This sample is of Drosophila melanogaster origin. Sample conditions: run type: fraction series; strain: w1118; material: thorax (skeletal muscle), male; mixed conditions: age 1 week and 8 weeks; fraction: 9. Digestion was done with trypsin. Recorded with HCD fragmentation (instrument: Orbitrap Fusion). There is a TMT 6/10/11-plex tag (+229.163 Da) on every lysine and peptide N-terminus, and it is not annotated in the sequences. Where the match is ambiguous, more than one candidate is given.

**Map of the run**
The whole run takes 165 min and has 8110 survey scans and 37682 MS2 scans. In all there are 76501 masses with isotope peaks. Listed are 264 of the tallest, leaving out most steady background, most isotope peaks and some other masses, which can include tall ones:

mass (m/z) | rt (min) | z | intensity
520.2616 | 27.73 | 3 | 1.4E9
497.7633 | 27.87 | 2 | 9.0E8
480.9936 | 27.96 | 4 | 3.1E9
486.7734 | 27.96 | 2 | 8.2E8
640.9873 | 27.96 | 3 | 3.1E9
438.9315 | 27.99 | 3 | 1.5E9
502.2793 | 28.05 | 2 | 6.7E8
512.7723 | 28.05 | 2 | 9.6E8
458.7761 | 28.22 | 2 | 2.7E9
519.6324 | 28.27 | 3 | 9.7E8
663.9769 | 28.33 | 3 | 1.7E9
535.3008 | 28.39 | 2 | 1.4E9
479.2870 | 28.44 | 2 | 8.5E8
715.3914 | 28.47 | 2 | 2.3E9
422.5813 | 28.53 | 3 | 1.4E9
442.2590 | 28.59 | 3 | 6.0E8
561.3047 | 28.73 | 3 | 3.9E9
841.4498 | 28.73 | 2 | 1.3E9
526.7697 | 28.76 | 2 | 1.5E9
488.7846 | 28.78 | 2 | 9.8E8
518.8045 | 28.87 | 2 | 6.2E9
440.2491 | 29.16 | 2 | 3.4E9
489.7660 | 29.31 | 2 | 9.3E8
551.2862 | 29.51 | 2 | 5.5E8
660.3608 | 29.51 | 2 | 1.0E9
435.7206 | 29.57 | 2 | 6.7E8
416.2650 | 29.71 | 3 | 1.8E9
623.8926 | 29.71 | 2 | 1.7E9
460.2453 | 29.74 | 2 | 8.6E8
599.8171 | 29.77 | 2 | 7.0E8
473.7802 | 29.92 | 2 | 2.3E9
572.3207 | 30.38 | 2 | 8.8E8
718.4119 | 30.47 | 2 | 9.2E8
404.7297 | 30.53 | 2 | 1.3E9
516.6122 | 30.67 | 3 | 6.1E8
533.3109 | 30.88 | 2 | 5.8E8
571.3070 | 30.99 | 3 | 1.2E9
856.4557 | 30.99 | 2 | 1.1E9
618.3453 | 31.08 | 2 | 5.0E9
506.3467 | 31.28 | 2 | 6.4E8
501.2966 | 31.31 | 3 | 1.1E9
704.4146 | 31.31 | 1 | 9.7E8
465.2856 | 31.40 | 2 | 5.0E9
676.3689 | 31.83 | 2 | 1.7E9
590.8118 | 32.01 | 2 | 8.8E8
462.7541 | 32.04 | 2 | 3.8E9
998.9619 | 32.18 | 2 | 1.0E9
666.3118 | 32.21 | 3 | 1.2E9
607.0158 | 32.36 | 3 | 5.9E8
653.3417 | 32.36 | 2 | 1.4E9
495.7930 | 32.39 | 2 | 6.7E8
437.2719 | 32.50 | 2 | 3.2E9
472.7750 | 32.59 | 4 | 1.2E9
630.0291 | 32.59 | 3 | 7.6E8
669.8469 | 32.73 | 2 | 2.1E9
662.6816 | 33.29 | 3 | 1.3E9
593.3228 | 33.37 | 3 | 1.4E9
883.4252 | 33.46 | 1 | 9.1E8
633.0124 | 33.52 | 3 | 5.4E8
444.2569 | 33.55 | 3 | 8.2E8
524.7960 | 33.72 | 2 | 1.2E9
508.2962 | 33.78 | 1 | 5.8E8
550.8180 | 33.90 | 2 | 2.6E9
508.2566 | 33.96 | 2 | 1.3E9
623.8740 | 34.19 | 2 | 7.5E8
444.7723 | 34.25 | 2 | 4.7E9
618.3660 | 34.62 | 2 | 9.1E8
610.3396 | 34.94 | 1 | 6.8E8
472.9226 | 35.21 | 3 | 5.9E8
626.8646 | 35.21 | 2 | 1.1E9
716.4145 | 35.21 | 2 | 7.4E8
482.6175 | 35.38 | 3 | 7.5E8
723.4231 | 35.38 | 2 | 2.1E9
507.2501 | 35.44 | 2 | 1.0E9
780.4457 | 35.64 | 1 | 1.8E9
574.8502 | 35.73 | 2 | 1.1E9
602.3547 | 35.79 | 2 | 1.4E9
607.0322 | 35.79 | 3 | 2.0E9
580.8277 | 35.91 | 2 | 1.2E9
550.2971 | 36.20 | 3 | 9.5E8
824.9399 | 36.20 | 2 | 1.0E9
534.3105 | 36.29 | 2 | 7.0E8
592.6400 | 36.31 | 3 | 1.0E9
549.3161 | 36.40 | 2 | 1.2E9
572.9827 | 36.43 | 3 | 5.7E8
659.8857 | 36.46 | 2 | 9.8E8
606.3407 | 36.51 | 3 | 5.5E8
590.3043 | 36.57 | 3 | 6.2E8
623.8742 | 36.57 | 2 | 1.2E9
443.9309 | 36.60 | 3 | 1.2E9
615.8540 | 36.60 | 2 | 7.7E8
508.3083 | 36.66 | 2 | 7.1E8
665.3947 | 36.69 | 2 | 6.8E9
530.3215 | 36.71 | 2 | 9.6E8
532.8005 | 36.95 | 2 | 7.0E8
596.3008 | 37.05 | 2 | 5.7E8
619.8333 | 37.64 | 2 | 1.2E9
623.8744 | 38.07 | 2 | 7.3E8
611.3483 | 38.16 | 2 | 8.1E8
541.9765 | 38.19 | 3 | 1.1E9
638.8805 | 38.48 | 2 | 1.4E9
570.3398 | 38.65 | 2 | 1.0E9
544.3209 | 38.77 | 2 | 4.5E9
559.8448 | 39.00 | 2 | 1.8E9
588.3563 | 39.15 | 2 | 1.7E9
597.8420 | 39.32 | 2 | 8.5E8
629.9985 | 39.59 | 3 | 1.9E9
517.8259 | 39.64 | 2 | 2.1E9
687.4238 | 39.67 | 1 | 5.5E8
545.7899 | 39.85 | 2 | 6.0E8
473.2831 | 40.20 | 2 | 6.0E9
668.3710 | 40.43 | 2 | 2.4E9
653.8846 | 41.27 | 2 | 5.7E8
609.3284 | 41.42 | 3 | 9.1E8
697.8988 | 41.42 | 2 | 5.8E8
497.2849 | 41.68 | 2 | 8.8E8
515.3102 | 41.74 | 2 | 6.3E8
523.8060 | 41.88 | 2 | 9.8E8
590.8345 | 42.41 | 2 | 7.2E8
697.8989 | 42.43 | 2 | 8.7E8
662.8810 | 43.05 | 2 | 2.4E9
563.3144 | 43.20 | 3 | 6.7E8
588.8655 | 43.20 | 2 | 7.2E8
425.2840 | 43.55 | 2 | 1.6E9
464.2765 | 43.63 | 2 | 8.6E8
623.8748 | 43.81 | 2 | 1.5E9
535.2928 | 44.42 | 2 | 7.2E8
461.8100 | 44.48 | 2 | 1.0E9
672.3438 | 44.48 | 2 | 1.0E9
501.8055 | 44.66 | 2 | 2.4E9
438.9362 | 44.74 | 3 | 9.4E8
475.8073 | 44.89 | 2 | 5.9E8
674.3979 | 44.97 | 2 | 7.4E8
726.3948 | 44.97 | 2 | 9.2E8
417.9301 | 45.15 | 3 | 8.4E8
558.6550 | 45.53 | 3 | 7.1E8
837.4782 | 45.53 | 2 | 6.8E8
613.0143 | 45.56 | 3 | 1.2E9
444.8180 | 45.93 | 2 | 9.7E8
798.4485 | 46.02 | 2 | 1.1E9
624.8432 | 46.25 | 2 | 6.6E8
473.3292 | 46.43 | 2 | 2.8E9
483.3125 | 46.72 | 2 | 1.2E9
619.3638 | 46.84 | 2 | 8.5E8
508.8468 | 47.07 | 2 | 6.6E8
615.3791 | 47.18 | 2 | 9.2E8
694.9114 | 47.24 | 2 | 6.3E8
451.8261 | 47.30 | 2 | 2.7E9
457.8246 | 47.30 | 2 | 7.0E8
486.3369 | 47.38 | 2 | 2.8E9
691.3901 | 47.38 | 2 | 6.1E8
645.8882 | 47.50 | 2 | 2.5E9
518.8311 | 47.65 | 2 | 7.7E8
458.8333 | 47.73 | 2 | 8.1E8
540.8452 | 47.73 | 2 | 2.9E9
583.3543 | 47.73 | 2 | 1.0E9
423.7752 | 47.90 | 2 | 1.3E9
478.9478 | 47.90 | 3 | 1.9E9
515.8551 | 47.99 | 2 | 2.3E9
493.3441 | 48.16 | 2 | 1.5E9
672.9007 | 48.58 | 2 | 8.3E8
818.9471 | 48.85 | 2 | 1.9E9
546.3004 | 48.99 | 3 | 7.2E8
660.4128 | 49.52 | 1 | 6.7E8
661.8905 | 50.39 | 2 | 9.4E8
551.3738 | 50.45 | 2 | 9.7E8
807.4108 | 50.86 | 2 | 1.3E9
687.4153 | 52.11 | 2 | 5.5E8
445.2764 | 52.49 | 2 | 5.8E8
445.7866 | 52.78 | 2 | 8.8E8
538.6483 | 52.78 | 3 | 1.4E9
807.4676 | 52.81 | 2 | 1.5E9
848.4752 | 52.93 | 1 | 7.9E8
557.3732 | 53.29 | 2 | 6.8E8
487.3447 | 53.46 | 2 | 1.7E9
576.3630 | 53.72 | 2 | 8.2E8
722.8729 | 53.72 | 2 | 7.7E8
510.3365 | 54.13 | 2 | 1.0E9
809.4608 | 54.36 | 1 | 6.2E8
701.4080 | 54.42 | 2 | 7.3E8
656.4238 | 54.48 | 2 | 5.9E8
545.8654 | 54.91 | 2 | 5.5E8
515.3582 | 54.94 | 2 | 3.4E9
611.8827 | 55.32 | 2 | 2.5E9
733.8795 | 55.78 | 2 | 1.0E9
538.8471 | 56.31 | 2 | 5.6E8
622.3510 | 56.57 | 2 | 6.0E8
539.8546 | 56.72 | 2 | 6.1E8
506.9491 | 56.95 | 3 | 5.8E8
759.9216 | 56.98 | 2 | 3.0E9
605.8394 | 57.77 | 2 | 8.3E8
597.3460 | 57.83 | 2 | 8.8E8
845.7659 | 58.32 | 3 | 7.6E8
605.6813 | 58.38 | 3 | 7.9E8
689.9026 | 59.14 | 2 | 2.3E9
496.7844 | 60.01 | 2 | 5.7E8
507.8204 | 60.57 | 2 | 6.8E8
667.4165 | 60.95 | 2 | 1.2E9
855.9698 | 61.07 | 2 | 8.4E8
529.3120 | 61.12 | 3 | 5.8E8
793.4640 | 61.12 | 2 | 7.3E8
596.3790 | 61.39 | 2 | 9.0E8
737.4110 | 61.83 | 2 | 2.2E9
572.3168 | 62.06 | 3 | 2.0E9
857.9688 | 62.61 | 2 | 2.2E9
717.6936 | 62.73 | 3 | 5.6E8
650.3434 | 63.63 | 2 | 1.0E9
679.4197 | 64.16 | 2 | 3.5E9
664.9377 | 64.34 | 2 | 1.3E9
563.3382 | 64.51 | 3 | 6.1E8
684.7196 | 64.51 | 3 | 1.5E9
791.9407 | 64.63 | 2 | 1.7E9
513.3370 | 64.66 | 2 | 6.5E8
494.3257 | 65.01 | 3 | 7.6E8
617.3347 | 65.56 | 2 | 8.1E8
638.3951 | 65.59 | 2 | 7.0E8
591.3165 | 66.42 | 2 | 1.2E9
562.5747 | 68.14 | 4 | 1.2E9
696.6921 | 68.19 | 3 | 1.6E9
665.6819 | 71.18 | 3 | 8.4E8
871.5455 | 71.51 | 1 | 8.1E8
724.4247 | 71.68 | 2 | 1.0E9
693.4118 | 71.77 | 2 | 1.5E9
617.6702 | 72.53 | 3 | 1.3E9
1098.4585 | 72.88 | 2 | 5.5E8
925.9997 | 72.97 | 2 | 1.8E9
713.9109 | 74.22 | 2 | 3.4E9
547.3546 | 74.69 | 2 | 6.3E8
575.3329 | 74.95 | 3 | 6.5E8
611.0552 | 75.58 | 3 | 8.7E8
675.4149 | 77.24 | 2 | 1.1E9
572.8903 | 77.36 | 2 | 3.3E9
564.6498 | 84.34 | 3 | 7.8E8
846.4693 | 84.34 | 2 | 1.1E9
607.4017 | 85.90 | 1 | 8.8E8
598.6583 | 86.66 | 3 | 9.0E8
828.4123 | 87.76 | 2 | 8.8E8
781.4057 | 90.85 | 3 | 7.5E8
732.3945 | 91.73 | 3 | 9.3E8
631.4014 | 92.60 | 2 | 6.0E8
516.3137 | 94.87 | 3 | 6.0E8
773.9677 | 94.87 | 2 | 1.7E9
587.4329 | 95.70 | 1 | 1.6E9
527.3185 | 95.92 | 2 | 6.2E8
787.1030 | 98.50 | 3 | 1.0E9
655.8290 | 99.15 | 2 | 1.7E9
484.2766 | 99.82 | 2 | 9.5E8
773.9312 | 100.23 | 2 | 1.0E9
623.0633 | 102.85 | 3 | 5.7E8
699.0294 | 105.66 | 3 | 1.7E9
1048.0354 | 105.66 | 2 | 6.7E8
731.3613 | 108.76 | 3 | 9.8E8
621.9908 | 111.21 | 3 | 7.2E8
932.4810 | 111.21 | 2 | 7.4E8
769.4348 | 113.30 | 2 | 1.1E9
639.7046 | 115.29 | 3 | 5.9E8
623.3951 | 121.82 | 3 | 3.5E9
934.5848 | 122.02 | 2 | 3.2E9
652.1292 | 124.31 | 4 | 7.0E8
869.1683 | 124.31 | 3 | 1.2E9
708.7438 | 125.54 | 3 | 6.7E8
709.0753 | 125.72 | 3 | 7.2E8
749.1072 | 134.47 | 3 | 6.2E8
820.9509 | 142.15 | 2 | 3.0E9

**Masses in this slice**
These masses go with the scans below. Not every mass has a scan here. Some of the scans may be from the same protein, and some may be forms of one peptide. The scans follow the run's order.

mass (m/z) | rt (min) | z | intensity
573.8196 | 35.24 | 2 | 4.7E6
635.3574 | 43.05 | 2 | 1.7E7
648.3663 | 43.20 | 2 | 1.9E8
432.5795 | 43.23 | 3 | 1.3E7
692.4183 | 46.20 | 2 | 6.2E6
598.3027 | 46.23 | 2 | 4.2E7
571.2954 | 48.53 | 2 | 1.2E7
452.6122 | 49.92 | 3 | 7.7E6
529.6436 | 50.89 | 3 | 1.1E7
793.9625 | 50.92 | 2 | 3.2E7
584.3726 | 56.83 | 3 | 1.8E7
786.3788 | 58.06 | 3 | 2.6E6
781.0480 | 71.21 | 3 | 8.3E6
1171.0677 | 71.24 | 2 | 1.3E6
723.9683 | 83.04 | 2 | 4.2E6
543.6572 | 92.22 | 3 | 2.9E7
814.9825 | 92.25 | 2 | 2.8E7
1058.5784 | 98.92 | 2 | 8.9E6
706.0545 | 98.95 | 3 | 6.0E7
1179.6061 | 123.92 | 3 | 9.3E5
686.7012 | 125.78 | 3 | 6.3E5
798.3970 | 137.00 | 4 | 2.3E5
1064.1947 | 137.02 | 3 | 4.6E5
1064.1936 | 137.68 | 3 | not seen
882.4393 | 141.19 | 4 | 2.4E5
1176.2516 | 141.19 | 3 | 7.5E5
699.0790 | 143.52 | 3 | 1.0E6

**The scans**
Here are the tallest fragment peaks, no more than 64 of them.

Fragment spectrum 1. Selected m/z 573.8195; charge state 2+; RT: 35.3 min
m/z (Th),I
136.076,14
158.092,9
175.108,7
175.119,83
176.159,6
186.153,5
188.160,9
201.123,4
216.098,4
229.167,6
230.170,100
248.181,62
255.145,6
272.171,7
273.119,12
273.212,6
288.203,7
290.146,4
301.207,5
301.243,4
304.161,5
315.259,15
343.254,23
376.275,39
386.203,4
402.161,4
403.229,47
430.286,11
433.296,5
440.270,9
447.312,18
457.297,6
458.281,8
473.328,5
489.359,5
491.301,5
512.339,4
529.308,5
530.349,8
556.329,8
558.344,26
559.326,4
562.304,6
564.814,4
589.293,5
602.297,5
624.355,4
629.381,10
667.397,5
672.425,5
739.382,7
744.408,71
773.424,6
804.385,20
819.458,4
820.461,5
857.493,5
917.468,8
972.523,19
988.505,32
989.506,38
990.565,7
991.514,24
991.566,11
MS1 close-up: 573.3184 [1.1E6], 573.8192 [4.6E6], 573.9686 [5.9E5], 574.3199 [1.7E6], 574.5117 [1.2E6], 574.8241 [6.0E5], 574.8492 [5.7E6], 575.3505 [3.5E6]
Candidate peptides:
  LSQADIDR, probability 99%
Peak identities:
ion	m/z
y1-NH3	158.092
y1	175.119
internal SQ	216.098
whole tag	230.170
y2-NH3	273.119
y2	290.146
a1	315.259
b1	343.254
y3-NH3	386.203
internal SQAD	402.161
y3	403.229
b2	430.286
a3	530.349
b3	558.344
parent-H2O++	564.814
y5	589.293
b4	629.381
b5	744.408
y7	804.385
b6	857.493
b7	972.523

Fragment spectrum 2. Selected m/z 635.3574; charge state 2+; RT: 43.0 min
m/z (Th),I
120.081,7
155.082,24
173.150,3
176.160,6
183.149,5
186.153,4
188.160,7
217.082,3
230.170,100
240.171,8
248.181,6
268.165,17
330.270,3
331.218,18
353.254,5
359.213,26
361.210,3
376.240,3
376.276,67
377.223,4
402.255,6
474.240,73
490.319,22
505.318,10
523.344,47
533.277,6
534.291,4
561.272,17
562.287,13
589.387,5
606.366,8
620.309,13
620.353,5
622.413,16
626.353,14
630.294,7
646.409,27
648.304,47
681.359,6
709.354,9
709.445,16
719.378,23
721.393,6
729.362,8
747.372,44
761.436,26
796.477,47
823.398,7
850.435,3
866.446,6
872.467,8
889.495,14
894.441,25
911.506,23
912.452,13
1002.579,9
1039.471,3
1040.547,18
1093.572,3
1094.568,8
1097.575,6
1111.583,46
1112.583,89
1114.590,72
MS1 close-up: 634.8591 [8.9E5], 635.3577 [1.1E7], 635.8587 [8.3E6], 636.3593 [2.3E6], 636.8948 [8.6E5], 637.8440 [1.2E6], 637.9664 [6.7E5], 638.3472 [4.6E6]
Candidate peptides:
  EDSSVFK, probability 99%
Peak identities:
ion	m/z
immonium F	120.081
whole tag	230.170
a1	331.218
b1	359.213
y1	376.276
b2	474.240
y2	523.344
a3	533.277
b3	561.272
a4	620.309
y3	622.413
parent-H2O++	626.353
b4-H2O	630.294
b4	648.304
y4	709.445
a5	719.378
b5-H2O	729.362
b5	747.372
y5	796.477
a6	866.446
b6	894.441
y6	911.506

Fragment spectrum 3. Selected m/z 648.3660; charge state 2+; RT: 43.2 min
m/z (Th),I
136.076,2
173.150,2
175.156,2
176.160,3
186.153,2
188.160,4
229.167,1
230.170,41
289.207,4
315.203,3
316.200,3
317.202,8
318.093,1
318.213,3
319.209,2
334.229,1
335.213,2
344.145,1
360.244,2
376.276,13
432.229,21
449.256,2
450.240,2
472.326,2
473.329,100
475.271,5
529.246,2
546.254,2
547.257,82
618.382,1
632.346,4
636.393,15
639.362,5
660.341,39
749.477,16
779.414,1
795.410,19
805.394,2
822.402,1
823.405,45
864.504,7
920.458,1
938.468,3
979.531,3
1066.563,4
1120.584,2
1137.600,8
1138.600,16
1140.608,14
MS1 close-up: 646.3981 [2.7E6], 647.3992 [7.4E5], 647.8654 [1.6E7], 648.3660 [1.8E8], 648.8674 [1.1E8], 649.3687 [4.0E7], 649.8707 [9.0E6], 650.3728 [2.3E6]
Candidate peptides:
  SDDLYPK, probability 99%
Peak identities:
ion	m/z
immonium Y	136.076
whole tag	230.170
a1	289.207
b1	317.202
internal DDL	344.145
y1	376.276
b2	432.229
y2	473.329
b3-H2O	529.246
b3	547.257
y3-H2O	618.382
a4	632.346
y3	636.393
parent-H2O++	639.362
b4	660.341
y4	749.477
a5	795.410
b5-H2O	805.394
b5	823.405
y5	864.504
b6	920.458
y6	979.531

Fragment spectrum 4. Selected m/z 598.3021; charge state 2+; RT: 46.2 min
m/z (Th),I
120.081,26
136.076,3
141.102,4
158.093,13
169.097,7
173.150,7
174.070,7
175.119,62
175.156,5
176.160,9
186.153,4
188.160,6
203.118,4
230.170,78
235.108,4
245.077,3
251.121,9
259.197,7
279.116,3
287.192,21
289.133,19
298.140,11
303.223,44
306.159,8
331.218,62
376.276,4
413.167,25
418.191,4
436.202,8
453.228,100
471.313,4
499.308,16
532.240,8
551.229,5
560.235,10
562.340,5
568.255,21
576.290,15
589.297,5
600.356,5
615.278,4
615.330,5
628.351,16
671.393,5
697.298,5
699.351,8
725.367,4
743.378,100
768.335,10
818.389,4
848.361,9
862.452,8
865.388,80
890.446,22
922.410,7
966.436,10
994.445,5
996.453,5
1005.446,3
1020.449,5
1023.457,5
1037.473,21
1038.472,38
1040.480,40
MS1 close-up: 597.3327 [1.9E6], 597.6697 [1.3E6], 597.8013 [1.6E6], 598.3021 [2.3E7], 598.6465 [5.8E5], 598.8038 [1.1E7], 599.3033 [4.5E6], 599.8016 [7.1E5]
Candidate peptides:
  TPAEDFMR, probability 99%
Peak identities:
ion	m/z
immonium F	120.081
internal PA-CO	141.102
y1-NH3	158.093
internal PA	169.097
y1	175.119
whole tag	230.170
internal ED	245.077
internal FM-CO	251.121
internal FM	279.116
y2-NH3	289.133
internal PAE	298.140
a1	303.223
y2	306.159
b1	331.218
internal PAED	413.167
y3-NH3	436.202
y3	453.228
a3	471.313
b3	499.308
y4-NH3	551.229
internal PAEDF	560.235
y4	568.255
parent-H2O++	589.297
a4	600.356
b4	628.351
y5	697.298
b5-H2O	725.367
b5	743.378
y6	768.335
y7-NH3	848.361
a6	862.452
y7	865.388
b6	890.446

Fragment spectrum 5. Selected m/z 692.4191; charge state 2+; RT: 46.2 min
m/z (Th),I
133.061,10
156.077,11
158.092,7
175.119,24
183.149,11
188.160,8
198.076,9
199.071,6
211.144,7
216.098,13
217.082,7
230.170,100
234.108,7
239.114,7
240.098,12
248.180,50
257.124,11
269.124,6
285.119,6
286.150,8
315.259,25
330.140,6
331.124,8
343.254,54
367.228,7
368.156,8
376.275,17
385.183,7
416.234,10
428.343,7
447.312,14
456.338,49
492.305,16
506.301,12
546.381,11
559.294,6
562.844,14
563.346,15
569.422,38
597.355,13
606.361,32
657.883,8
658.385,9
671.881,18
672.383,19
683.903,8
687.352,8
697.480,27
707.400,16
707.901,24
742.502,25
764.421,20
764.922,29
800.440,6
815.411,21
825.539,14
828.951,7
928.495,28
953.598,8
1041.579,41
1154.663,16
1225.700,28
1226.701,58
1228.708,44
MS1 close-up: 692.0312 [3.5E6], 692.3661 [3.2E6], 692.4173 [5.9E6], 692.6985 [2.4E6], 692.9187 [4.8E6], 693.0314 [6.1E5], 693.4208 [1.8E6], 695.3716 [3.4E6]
Candidate peptides:
  LLIQQQQQR, probability 99%
Peak identities:
ion	m/z
y1-NH3	158.092
y1	175.119
whole tag	230.170
y2-NH3	286.150
a1	315.259
b1	343.254
internal QQQ	385.183
a2	428.343
b2	456.338
y4	559.294
b3	569.422
parent-NH3++	683.903
y5	687.352
b4	697.480
y6	815.411
b5	825.539
y7	928.495
b6	953.598
y8	1041.579

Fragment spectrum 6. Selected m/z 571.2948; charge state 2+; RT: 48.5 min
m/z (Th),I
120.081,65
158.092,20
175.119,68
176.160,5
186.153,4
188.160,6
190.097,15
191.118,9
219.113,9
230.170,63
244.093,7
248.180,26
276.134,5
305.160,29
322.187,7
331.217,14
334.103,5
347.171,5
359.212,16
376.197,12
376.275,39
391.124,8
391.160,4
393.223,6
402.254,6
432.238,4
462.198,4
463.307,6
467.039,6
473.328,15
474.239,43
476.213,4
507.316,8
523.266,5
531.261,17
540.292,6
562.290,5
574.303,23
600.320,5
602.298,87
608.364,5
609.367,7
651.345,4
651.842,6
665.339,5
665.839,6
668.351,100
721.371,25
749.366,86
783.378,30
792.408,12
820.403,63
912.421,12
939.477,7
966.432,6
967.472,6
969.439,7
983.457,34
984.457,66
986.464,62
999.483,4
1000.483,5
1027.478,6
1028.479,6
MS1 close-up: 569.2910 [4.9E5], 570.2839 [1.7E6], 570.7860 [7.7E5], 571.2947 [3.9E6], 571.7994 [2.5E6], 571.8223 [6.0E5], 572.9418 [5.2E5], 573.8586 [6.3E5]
Candidate peptides:
  EDGAFAFR, probability 99%
Peak identities:
ion	m/z
immonium F	120.081
y1-NH3	158.092
y1	175.119
internal AF-CO	191.118
internal AF	219.113
whole tag	230.170
internal DGA	244.093
internal GAF	276.134
y2-NH3	305.160
y2	322.187
a1	331.217
internal GAFA	347.171
b1	359.212
y3-NH3	376.197
internal DGAF	391.160
y3	393.223
b2	474.239
y4-NH3	523.266
b3	531.261
y4	540.292
parent-H2O++	562.290
a4	574.303
b4	602.298
y6	668.351
a5	721.371
b5	749.366
y7	783.378
a6	792.408
b6	820.403
a7	939.477
b7	967.472

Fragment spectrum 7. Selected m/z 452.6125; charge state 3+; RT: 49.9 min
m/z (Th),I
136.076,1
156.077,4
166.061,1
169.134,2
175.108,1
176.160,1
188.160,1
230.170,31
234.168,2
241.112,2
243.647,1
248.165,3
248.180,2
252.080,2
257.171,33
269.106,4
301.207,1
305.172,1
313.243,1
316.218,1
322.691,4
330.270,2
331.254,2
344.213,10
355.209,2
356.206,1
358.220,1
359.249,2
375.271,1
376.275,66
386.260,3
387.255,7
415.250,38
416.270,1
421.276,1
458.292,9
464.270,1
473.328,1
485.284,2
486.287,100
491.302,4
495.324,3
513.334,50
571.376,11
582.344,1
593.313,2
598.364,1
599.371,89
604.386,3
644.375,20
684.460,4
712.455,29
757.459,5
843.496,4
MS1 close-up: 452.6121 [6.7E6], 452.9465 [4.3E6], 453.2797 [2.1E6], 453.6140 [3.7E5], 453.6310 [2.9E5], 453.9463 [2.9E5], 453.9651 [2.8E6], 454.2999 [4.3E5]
Candidate peptides:
  NAALLMHK, probability 99%
Peak identities:
ion	m/z
whole tag	230.170
internal MH-CO	241.112
y2++	257.171
internal MH	269.106
a1	316.218
y3++	322.691
b1	344.213
y1-NH3	359.249
y1	376.275
a2	387.255
b2	415.250
a3	458.292
b3	486.287
y2-H2O	495.324
y2	513.334
a4	571.376
b4-NH3	582.344
b4	599.371
y3	644.375
a5	684.460
b5	712.455
y4	757.459
b6	843.496

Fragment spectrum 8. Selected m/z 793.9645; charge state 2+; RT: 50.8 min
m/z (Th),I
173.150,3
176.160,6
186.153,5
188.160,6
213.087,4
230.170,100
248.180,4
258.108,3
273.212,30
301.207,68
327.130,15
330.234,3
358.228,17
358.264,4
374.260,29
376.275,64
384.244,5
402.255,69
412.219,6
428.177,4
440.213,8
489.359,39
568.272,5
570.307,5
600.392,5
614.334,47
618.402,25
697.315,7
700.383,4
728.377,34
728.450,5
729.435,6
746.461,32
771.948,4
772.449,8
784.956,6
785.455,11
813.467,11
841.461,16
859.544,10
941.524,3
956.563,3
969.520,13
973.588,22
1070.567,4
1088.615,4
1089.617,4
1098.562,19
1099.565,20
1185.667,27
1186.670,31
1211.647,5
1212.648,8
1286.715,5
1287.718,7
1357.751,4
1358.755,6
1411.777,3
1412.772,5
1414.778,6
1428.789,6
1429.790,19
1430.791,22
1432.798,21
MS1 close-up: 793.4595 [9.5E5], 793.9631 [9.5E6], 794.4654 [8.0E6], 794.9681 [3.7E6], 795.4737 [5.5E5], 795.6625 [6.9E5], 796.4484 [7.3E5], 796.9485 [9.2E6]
Candidate peptides:
  ATPDNIQEIK, probability 99%
Peak identities:
ion	m/z
internal PD	213.087
whole tag	230.170
internal QE	258.108
a1	273.212
b1	301.207
internal PDN	327.130
y1-H2O	358.264
a2	374.260
y1	376.275
b2-H2O	384.244
b2	402.255
internal TPDN	428.177
internal PDNI	440.213
y2	489.359
internal PDNIQ	568.272
y3-H2O	600.392
b4	614.334
y3	618.402
internal PDNIQE	697.315
a5	700.383
b5	728.377
y4-H2O	728.450
y4-NH3	729.435
y4	746.461
parent-H2O++	784.956
parent-NH3++	785.455
a6	813.467
b6	841.461
y5	859.544
a7	941.524
y6-NH3	956.563
b7	969.520
y6	973.588
a8	1070.567
y7	1088.615
y7 13C	1089.617
b8	1098.562
b8 13C	1099.565
y8	1185.667
y8 13C	1186.670
b9	1211.647
y9	1286.715
y9 13C	1287.718

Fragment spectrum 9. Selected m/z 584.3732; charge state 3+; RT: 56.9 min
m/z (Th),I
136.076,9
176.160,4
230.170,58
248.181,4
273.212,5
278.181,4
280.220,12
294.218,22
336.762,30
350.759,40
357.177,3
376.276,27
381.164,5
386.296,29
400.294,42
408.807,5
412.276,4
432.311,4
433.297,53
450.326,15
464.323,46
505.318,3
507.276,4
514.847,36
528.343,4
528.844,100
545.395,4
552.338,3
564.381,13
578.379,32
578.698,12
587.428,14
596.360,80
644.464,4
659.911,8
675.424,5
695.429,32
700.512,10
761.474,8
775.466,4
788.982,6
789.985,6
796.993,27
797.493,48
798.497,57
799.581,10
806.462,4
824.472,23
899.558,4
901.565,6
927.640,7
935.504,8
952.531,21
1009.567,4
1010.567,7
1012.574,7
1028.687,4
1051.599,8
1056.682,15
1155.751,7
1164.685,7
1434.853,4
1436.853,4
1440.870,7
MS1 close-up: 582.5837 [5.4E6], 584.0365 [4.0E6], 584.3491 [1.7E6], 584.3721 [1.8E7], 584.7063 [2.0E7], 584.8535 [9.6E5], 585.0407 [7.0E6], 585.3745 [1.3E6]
Candidate peptides:
  KLVQEVYGK, probability 99%
Peak identities:
ion	m/z
immonium Y	136.076
whole tag	230.170
b1++	294.218
b2++	350.759
internal VQE	357.177
y1	376.276
b3++	400.294
y2	433.297
b4++	464.323
b5++	528.844
b6++	578.379
parent-NH3+++	578.698
b1	587.428
y3	596.360
b7++	659.911
y4	695.429
b2	700.512
b3	799.581
y5-H2O	806.462
y5	824.472
b4	927.640
y6-NH3	935.504
y6	952.531
a5	1028.687
y7	1051.599
b5	1056.682
b6	1155.751
y8	1164.685

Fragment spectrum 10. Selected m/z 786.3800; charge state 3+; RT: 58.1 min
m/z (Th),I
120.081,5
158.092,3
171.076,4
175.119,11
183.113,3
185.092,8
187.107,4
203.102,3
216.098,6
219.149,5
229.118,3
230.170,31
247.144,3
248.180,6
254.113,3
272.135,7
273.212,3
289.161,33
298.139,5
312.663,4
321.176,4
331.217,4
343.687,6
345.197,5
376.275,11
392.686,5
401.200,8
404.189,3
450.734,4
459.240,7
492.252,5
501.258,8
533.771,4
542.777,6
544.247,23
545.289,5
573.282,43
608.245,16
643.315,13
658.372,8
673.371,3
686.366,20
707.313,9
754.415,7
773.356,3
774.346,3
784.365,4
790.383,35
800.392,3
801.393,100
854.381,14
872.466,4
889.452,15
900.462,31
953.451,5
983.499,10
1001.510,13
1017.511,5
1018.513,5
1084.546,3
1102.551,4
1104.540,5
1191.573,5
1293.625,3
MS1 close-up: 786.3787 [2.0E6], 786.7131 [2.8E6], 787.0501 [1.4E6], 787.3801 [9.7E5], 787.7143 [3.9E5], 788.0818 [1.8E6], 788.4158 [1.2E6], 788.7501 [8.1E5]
Candidate peptides:
  DNNIDVTTSSQVFVGM(+15.99)DNR, probability 99%
Peak identities:
ion	m/z
immonium F	120.081
y1-NH3	158.092
y1	175.119
internal TT-H2O	185.092
internal TT	203.102
internal SQ	216.098
internal VF-CO	219.149
internal ID	229.118
whole tag	230.170
internal VF	247.144
y2-NH3	272.135
y2	289.161
b1	345.197
y3	404.189
b2	459.240
y5-CH4SO	544.247
a3	545.289
b3	573.282
y5	608.245
y6-CH4SO	643.315
a4	658.372
b4	686.366
y6	707.313
b5-NH3	784.365
y7-CH4SO	790.383
b5	801.393
y7	854.381
a6	872.466
y8-CH4SO	889.452
b6	900.462
y8	953.451
b7-H2O	983.499
b7	1001.510
y9-CH4SO	1017.511
y9-CH4SO 13C	1018.513
b8-H2O	1084.546
b8	1102.551
y10-CH4SO	1104.540
y11-CH4SO	1191.573

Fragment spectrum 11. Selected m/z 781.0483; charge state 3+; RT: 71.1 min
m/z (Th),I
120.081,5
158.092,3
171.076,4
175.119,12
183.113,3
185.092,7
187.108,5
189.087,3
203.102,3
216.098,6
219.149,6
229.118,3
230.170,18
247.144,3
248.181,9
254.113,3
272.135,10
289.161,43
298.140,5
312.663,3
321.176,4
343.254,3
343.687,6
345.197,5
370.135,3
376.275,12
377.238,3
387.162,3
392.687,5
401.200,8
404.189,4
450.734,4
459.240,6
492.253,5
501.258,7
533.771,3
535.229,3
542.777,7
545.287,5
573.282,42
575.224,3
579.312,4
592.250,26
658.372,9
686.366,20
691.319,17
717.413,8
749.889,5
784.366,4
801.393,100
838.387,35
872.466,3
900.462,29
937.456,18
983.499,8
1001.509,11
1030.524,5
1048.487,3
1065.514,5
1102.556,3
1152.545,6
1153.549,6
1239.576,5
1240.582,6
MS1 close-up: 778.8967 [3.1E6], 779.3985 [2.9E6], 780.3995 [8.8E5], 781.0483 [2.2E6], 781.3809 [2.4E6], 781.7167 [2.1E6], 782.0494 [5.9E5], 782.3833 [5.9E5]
Against scan 10, the neutral mass is about 16.00 Da lighter. The peaks in common include that scan's b4, b5, b6, b7, b8, y1, y2 and y3. Moved by the same mass: that scan's y5 to 592.250, y6 to 691.319, y7 to 838.387, y8 to 937.456.
Candidate peptides:
  DNNIDVTTSSQVFVGMDNR, probability 99%
Peak identities:
ion	m/z
immonium F	120.081
y1-NH3	158.092
internal TS-H2O	171.076
y1	175.119
internal TT-H2O	185.092
internal TS	189.087
internal TT	203.102
internal SQ	216.098
internal VF-CO	219.149
internal ID	229.118
whole tag	230.170
internal VF	247.144
y2-NH3	272.135
y2	289.161
b1	345.197
y3-NH3	387.162
y3	404.189
b2	459.240
y4	535.229
a3	545.287
b3	573.282
y5-NH3	575.224
y5	592.250
a4	658.372
b4	686.366
y6	691.319
b5-NH3	784.366
b5	801.393
y7	838.387
a6	872.466
b6	900.462
y8	937.456
b7-H2O	983.499
b7	1001.509
y9-NH3	1048.487
y9	1065.514
b8	1102.556
y10	1152.545
y10 13C	1153.549
y11	1239.576
y11 13C	1240.582

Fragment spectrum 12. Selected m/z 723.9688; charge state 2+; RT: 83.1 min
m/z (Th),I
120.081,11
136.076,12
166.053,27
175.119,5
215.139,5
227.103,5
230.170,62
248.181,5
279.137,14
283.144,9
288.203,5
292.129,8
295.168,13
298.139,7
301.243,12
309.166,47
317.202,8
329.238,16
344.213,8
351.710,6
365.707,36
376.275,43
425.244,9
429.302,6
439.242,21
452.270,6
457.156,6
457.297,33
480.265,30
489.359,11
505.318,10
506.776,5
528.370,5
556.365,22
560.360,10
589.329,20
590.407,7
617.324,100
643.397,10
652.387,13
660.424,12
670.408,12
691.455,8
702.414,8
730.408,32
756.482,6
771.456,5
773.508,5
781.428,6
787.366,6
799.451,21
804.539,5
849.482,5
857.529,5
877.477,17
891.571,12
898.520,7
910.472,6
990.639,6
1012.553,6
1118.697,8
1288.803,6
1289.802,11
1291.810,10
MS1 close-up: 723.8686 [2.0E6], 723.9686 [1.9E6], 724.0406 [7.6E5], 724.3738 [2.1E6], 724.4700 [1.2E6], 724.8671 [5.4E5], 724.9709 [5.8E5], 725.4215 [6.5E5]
Candidate peptides:
  VQVSLTTLK, probability 99%
Peak identities:
ion	m/z
whole tag	230.170
a1	301.243
b1	329.238
y1	376.275
a2	429.302
b2	457.297
y2	489.359
a3	528.370
b3	556.365
y3	590.407
b4	643.397
y4	691.455
b5	756.482
y5	804.539
b6	857.529
y6	891.571
y7	990.639
y8	1118.697

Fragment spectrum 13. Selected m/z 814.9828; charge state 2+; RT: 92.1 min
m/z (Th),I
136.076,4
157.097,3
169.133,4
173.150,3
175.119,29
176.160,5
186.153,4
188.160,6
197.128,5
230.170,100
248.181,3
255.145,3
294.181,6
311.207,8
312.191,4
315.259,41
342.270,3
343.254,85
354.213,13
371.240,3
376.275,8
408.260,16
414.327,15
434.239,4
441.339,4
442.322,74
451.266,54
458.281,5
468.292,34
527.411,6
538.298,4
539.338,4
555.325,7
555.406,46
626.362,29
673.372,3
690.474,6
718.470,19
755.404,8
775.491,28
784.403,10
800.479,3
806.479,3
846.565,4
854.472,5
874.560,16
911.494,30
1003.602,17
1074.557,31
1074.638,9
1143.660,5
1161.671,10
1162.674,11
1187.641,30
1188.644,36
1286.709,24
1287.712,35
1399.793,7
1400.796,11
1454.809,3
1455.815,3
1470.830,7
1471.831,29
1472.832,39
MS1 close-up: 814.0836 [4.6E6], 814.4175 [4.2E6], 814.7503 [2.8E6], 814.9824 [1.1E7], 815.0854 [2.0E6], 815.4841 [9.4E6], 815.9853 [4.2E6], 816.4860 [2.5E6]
Candidate peptides:
  LVLYGVEASPPVR, probability 99%
Peak identities:
ion	m/z
immonium Y	136.076
internal GV	157.097
internal PV-CO	169.133
y1	175.119
internal PV	197.128
whole tag	230.170
internal PPV	294.181
a1	315.259
b1	343.254
y3-NH3	354.213
y3	371.240
a2	414.327
b2	442.322
y4-NH3	451.266
y4	468.292
a3	527.411
y5-NH3	538.298
y5	555.325
b3	555.406
y6	626.362
a4	690.474
b4	718.470
y7	755.404
b5	775.491
a6	846.565
y8	854.472
b6	874.560
y9	911.494
b7	1003.602
y10	1074.557
b8	1074.638
b9-H2O	1143.660
b9	1161.671
b9 13C	1162.674
y11	1187.641
y11 13C	1188.644
y12	1286.709
y12 13C	1287.712

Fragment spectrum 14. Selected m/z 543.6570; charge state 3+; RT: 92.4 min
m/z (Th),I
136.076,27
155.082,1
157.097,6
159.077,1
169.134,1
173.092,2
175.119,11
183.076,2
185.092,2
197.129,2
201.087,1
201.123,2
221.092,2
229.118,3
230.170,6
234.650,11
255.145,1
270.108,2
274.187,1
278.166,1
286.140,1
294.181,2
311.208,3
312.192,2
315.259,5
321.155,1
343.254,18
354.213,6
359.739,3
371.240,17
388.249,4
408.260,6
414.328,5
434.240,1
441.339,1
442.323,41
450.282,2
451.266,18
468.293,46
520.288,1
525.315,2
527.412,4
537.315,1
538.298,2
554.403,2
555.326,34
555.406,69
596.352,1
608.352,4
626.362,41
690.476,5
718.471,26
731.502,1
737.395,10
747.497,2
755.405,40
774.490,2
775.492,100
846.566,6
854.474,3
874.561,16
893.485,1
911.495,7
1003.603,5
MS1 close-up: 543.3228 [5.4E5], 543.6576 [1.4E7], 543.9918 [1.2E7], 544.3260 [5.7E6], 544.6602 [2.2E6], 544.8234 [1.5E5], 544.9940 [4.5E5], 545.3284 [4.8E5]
The same neutral mass as scan 13, at another charge and at about the same time. Recurring here: scan 13's y1, y3, y4, y5, y6, y7, y8 and y9.
Candidate peptides:
  LVLYGVEASPPVR, probability 99%
Peak identities:
ion	m/z
immonium Y	136.076
internal GV	157.097
internal AS	159.077
internal PV-CO	169.134
internal EA-CO	173.092
y1	175.119
internal EA-H2O	183.076
internal SP	185.092
internal PV	197.129
internal EA	201.087
internal VE-CO	201.123
internal YG	221.092
internal VE	229.118
whole tag	230.170
y4++	234.650
y2	274.187
y5++	278.166
internal GVE	286.140
internal PPV	294.181
a1	315.259
b1	343.254
y3-NH3	354.213
y3	371.240
a2	414.328
b2	442.323
y4-H2O	450.282
y4-NH3	451.266
y4	468.293
a3	527.412
y5-H2O	537.315
y5-NH3	538.298
y5	555.326
b3	555.406
y6-H2O	608.352
y6	626.362
a4	690.476
b4	718.471
y7-H2O	737.395
a5	747.497
y7	755.405
b5	775.492
a6	846.566
y8	854.474
b6	874.561
y9-H2O	893.485
y9	911.495
b7	1003.603

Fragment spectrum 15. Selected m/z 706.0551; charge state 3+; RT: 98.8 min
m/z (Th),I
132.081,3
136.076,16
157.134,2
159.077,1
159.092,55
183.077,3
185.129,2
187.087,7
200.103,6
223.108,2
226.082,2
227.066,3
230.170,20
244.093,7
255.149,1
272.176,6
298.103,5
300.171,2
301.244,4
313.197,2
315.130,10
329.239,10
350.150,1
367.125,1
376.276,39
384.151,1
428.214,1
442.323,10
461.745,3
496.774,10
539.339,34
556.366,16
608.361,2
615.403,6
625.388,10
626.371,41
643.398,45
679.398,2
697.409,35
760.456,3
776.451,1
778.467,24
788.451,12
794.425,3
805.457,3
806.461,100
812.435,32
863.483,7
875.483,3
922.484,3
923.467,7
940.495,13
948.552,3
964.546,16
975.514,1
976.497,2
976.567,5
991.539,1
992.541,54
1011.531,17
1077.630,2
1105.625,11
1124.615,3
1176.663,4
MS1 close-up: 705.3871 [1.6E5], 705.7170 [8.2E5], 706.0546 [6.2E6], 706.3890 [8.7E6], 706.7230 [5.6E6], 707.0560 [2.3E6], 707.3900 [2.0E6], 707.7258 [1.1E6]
Candidate peptides:
  VLNSYWIAQDASYK, probability 99%
Peak identities:
ion	m/z
immonium Y	136.076
internal IA-CO	157.134
internal AS	159.077
immonium W	159.092
internal IA	185.129
internal AQ	200.103
whole tag	230.170
internal QD	244.093
internal WI-CO	272.176
internal WI	300.171
a1	301.244
internal AQD	315.130
b1	329.239
internal YW	350.150
y1	376.276
internal IAQD	428.214
b2	442.323
y6-H2O++	461.745
y2	539.339
b3	556.366
y3-H2O	608.361
a4	615.403
b4-H2O	625.388
y3	626.371
b4	643.398
y4-H2O	679.398
y4	697.409
a5	778.467
b5-H2O	788.451
y5-H2O	794.425
b5	806.461
y5	812.435
y6-H2O	922.484
y6-NH3	923.467
y6	940.495
a6	964.546
b6-NH3	975.514
b6	992.541
y7	1011.531
a7	1077.630
b7	1105.625
y8	1124.615
b8	1176.663

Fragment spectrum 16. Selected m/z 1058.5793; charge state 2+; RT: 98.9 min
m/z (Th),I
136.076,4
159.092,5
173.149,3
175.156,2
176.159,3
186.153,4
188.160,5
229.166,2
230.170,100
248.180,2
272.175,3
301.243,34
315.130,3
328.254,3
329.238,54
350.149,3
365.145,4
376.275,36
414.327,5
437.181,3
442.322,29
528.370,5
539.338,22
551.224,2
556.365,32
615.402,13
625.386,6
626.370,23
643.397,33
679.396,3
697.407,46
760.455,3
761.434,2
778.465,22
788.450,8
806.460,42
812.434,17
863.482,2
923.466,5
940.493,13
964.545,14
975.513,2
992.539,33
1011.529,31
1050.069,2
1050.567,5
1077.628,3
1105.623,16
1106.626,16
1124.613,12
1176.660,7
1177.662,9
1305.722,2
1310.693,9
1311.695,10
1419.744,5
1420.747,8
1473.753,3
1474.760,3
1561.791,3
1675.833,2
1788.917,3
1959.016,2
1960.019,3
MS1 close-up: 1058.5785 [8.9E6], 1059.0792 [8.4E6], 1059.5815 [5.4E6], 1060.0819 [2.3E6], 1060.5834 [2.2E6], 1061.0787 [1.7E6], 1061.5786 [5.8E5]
The same neutral mass as scan 15, in a different charge state and at about the same time. Shared peaks include scan 15's y1, y2, y3, y4, y5, y6, y7 and y8.
Candidate peptides:
  VLNSYWIAQDASYK, probability 99%
Peak identities:
ion	m/z
immonium Y	136.076
immonium W	159.092
whole tag	230.170
a1	301.243
internal AQD	315.130
b1	329.238
internal YW	350.149
internal NSY	365.145
y1	376.275
a2	414.327
internal SYW	437.181
b2	442.322
a3	528.370
y2	539.338
internal NSYW	551.224
b3	556.365
a4	615.402
b4-H2O	625.386
y3	626.370
b4	643.397
y4-H2O	679.396
y4	697.407
a5	778.465
b5-H2O	788.450
b5	806.460
y5	812.434
y6-NH3	923.466
y6	940.493
a6	964.545
b6-NH3	975.513
b6	992.539
y7	1011.529
parent-NH3++	1050.069
parent-NH3++ 13C	1050.567
a7	1077.628
b7	1105.623
b7 13C	1106.626
y8	1124.613
b8	1176.660
b8 13C	1177.662
y9	1310.693
y9 13C	1311.695
b10	1419.744
b10 13C	1420.747
y10	1473.753
y10 13C	1474.760

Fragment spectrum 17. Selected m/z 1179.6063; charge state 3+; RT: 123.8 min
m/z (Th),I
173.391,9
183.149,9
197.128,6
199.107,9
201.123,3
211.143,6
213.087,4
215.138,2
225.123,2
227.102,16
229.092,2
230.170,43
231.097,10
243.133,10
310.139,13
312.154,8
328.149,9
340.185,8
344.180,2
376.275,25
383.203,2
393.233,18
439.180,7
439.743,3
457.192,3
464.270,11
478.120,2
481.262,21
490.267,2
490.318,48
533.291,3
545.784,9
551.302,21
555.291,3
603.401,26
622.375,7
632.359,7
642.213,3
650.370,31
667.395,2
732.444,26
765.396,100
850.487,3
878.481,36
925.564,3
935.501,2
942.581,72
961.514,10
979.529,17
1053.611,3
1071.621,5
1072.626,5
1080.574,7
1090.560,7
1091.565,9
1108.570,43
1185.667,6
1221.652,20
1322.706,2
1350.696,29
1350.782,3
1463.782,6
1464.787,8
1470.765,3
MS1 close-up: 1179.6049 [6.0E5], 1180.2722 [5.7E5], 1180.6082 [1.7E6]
Candidate peptides:
  YASVDITELELPETEFGNNNEPIEINK, probability 99%
Peak identities:
ion	m/z
internal LP-CO	183.149
internal IT-H2O	197.128
internal PE-CO	199.107
internal LP	211.143
internal TE-H2O	213.087
internal IT	215.138
internal EL-H2O	225.123
internal PE	227.102
internal NN	229.092
whole tag	230.170
internal TE	231.097
internal EL	243.133
internal PET-H2O	310.139
internal PET	328.149
internal ELP	340.185
internal ITE	344.180
y1	376.275
b1	393.233
internal PETE	457.192
b2	464.270
y2	490.318
b3-H2O	533.291
b3	551.302
y3	603.401
a4	622.375
b4-H2O	632.359
b4	650.370
y4	732.444
b5	765.396
a6	850.487
b6	878.481
y6	942.581
b7-H2O	961.514
b7	979.529
y7-H2O	1053.611
y7	1071.621
y7 13C	1072.626
a8	1080.574
b8-H2O	1090.560
b8	1108.570
y8	1185.667
b9	1221.652
a10	1322.706
b10	1350.696
b11	1463.782
b11 13C	1464.787
y11	1470.765

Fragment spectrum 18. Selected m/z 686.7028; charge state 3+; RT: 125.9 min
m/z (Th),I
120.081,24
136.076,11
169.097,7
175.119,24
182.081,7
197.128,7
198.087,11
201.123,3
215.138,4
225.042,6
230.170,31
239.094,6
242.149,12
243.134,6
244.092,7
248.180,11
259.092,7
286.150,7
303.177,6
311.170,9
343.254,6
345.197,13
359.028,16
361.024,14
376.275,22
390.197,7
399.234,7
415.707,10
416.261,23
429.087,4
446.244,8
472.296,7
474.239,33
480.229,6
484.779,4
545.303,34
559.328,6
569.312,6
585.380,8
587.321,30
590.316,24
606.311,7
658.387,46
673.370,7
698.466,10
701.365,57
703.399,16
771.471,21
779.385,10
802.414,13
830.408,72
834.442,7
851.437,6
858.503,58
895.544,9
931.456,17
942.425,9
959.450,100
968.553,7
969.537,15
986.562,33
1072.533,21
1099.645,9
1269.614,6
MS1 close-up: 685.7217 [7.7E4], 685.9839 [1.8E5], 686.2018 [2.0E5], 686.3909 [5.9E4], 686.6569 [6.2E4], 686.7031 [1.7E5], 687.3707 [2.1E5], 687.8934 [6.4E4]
Candidate peptides:
  DELNEELQSLLELQR, probability 99%
Peak identities:
ion	m/z
y1	175.119
internal SL	201.123
internal EL-CO	215.138
whole tag	230.170
internal LQ	242.149
internal EL	243.134
internal NE	244.092
internal EE	259.092
y2-NH3	286.150
y2	303.177
b1	345.197
y3-NH3	399.234
y3	416.261
a2	446.244
b2	474.239
y8-H2O++	484.779
y4	545.303
a3	559.328
b3-H2O	569.312
b3	587.321
y5	658.387
a4	673.370
b4	701.365
y6	771.471
a5	802.414
b5	830.408
y7	858.503
a6	931.456
b6-NH3	942.425
b6	959.450
y8-H2O	968.553
y8-NH3	969.537
y8	986.562
b7	1072.533
y9	1099.645
b9-H2O	1269.614

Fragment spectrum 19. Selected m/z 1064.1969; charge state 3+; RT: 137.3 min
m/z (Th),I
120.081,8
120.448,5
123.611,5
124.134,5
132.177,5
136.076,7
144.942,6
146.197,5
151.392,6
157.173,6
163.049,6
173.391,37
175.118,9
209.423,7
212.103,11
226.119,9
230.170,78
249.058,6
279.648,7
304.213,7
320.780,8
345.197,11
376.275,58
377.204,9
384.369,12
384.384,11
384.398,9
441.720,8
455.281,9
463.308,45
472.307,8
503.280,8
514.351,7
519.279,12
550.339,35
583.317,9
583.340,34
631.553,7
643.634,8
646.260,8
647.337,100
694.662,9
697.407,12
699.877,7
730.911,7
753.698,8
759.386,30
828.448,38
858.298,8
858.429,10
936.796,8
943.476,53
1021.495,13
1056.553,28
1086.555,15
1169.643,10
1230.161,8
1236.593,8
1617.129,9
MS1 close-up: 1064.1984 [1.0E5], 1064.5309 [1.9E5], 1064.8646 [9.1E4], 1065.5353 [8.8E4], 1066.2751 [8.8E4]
Candidate peptides:
  M(+15.99)AAQPNYQSLNGNGAQMLIDMFSSK, probability 99%
Peak identities:
ion	m/z
immonium F	120.081
immonium Y	136.076
internal PN	212.103
internal QP	226.119
whole tag	230.170
y1	376.275
b1	377.204
b3-CH4SO	455.281
y2	463.308
b3	519.279
y3	550.339
b4-CH4SO	583.340
b4	647.337
y4	697.407
y5	828.448
b6	858.429
y6	943.476
b7	1021.495
y7	1056.553
y8	1169.643
b9	1236.593

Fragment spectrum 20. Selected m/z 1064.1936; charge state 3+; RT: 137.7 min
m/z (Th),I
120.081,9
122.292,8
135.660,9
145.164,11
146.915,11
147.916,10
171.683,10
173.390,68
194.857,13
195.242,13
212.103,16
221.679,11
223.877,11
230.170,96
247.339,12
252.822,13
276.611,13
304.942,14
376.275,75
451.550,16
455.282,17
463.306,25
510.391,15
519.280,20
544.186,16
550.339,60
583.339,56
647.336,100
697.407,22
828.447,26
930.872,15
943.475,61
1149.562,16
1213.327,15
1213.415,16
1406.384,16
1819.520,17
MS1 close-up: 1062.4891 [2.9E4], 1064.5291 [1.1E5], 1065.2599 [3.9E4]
Same precursor as scan 19 and at about the same time. Recurring here: that scan's b3, b4, y1, y2, y3, y4, y5 and y6.
Candidate peptides:
  M(+15.99)AAQPNYQSLNGNGAQMLIDMFSSK, probability 90%
Peak identities:
ion	m/z
immonium F	120.081
internal PN	212.103
whole tag	230.170
y1	376.275
b3-CH4SO	455.282
y2	463.306
b3	519.280
y3	550.339
b4-CH4SO	583.339
b4	647.336
y4	697.407
y5	828.447
y6	943.475
b8	1149.562

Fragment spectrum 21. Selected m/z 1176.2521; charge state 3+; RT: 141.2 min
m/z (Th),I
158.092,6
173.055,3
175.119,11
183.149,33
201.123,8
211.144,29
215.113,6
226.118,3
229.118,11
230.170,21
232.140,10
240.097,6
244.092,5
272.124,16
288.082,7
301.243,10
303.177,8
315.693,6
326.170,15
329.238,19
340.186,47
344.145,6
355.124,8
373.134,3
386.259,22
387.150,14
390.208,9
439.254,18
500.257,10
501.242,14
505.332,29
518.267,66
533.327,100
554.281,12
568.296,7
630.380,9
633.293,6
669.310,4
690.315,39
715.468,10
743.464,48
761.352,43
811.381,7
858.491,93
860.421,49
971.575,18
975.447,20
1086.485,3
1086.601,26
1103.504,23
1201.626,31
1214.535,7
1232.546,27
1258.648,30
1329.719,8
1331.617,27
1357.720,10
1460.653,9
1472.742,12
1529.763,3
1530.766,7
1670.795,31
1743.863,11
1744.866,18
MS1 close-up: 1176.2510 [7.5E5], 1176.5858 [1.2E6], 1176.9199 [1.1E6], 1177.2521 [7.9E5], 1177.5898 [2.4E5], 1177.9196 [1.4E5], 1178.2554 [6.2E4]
Candidate peptides:
  VGFPIDLDDGVDGVDLPLEVEQDVAGDQSAGR, probability 99%
Peak identities:
ion	m/z
y1-NH3	158.092
internal DG	173.055
y1	175.119
internal PI-CO	183.149
internal ID-CO	201.123
internal PI	211.144
y2-NH3	215.113
internal ID	229.118
whole tag	230.170
y2	232.140
internal QD	244.092
internal DGV	272.124
internal DDG	288.082
a1	301.243
y3	303.177
internal PID	326.170
b1	329.238
internal PLE	340.186
internal DLD	344.145
internal EQD-H2O	355.124
internal EQD	373.134
b2	386.259
internal DDGV	387.150
y4	390.208
internal PIDL	439.254
y5-H2O	500.257
y5-NH3	501.242
a3	505.332
y5	518.267
b3	533.327
internal PIDLD	554.281
internal PLEVE	568.296
b4	630.380
y6	633.293
internal PIDLDD	669.310
y7	690.315
a5	715.468
b5	743.464
y8	761.352
b6	858.491
y9	860.421
b7	971.575
y10	975.447
y11-NH3	1086.485
b8	1086.601
y11	1103.504
b9	1201.626
y12-H2O	1214.535
y12	1232.546
b10	1258.648
a11	1329.719
y13	1331.617
b11	1357.720
y14	1460.653
b12	1472.742
b13	1529.763
y16	1670.795
b15	1743.863
b15 13C	1744.866

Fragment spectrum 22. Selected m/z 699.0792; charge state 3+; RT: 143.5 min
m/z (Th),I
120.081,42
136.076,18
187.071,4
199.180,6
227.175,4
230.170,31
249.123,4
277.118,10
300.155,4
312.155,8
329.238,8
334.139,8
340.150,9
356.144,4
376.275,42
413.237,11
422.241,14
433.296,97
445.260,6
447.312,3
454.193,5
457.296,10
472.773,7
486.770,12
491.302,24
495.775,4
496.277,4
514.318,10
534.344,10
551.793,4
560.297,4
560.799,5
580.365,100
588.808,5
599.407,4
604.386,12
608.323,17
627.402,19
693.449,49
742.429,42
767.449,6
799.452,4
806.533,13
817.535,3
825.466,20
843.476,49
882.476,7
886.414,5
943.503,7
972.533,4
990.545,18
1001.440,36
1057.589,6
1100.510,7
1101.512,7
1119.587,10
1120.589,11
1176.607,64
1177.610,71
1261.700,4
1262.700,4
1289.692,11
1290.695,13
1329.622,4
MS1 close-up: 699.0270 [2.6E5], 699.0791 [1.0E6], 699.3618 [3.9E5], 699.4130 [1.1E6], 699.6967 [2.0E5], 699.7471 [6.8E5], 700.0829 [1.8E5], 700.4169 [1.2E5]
Candidate peptides:
  VQGLDTFEGLLLFGK, probability 99%
Peak identities:
ion	m/z
immonium F	120.081
internal EG	187.071
internal LL-CO	199.180
internal LL	227.175
whole tag	230.170
internal TF	249.123
internal FE	277.118
internal EGL	300.155
b1	329.238
internal FEG	334.139
y1	376.275
internal EGLL	413.237
y2	433.296
b2	457.296
b3	514.318
y3	580.365
a4	599.407
b4	627.402
y4	693.449
b5	742.429
y5	806.533
b6-H2O	825.466
b6	843.476
b7-H2O	972.533
b7	990.545
b8	1119.587
b8 13C	1120.589
b9	1176.607
b9 13C	1177.610
a10	1261.700
a10 13C	1262.700
b10	1289.692
b10 13C	1290.695
Looks chimeric with: TNYYDDVIDYIDK [z=3] - b2 445.260, y2 491.302, y3 604.386, b3 608.323, y4 767.449, y5 882.476, b5 886.414, b6 1001.440, b7 1100.510

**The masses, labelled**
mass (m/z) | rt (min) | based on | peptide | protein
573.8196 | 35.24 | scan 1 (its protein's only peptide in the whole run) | LSQADIDR | Hsp68 (rests on one peptide)
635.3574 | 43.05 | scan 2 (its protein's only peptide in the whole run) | EDSSVFK | sas (rests on one peptide)
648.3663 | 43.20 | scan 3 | SDDLYPK | GstE9-RA
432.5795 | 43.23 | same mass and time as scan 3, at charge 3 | SDDLYPK | GstE9-RA
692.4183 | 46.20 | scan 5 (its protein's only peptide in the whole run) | LLIQQQQQR | mip40 (rests on one peptide)
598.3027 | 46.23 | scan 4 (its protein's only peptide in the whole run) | TPAEDFMR | FMRFa (rests on one peptide)
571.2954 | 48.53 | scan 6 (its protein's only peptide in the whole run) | EDGAFAFR | Nrt (rests on one peptide)
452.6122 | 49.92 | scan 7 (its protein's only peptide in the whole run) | NAALLMHK | Sps2 (rests on one peptide)
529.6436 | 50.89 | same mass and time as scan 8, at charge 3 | ATPDNIQEIK | stol
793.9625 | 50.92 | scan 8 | ATPDNIQEIK | stol
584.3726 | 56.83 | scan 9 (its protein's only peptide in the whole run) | KLVQEVYGK | GEO08323p1 (Q9VII5) (rests on one peptide)
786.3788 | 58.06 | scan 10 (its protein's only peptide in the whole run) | DNNIDVTTSSQVFVGM(+15.99)DNR | nst (rests on one peptide)
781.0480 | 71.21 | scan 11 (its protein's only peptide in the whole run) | DNNIDVTTSSQVFVGMDNR | nst (rests on one peptide)
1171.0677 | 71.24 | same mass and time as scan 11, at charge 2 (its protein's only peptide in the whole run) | DNNIDVTTSSQVFVGMDNR | nst (rests on one peptide)
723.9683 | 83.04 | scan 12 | VQVSLTTLK | bchs
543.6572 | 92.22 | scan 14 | LVLYGVEASPPVR | GstE9-RA
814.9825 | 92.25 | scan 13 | LVLYGVEASPPVR | GstE9-RA
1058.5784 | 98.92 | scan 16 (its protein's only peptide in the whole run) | VLNSYWIAQDASYK | RpL15 (rests on one peptide)
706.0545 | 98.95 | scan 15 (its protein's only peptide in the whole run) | VLNSYWIAQDASYK | RpL15 (rests on one peptide)
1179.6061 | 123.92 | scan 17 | YASVDITELELPETEFGNNNEPIEINK | stol
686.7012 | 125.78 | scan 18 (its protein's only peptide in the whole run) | DELNEELQSLLELQR | fidipidine (rests on one peptide)
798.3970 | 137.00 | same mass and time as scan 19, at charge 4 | M(+15.99)AAQPNYQSLNGNGAQMLIDMFSSK | GstE9-RA
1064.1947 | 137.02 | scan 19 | M(+15.99)AAQPNYQSLNGNGAQMLIDMFSSK | GstE9-RA
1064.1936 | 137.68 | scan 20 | M(+15.99)AAQPNYQSLNGNGAQMLIDMFSSK | GstE9-RA
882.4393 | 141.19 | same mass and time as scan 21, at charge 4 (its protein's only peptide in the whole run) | VGFPIDLDDGVDGVDLPLEVEQDVAGDQSAGR | IP04278p (Q29QI4) (rests on one peptide)
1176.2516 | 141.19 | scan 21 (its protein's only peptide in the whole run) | VGFPIDLDDGVDGVDLPLEVEQDVAGDQSAGR | IP04278p (Q29QI4) (rests on one peptide)
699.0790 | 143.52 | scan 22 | VQGLDTFEGLLLFGK | bchs

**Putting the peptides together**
- Scans 3, 13, 14, 19 and 20: 3 peptides of IP05783p (GstE9-RA, D8FT08). These scans cover residues 12-24, 90-96 and 200-224 of its 229 residues.
- Scans 8 and 17: 2 peptides of Stolid, isoform H (stol, X2J9Z3). These scans cover residues 318-327 and 559-585 of its 1271 residues.
- Scans 12 and 22: 2 peptides of Blue cheese (bchs, Q9VML2). These scans cover residues 58-66 and 2480-2494 of its 3489 residues.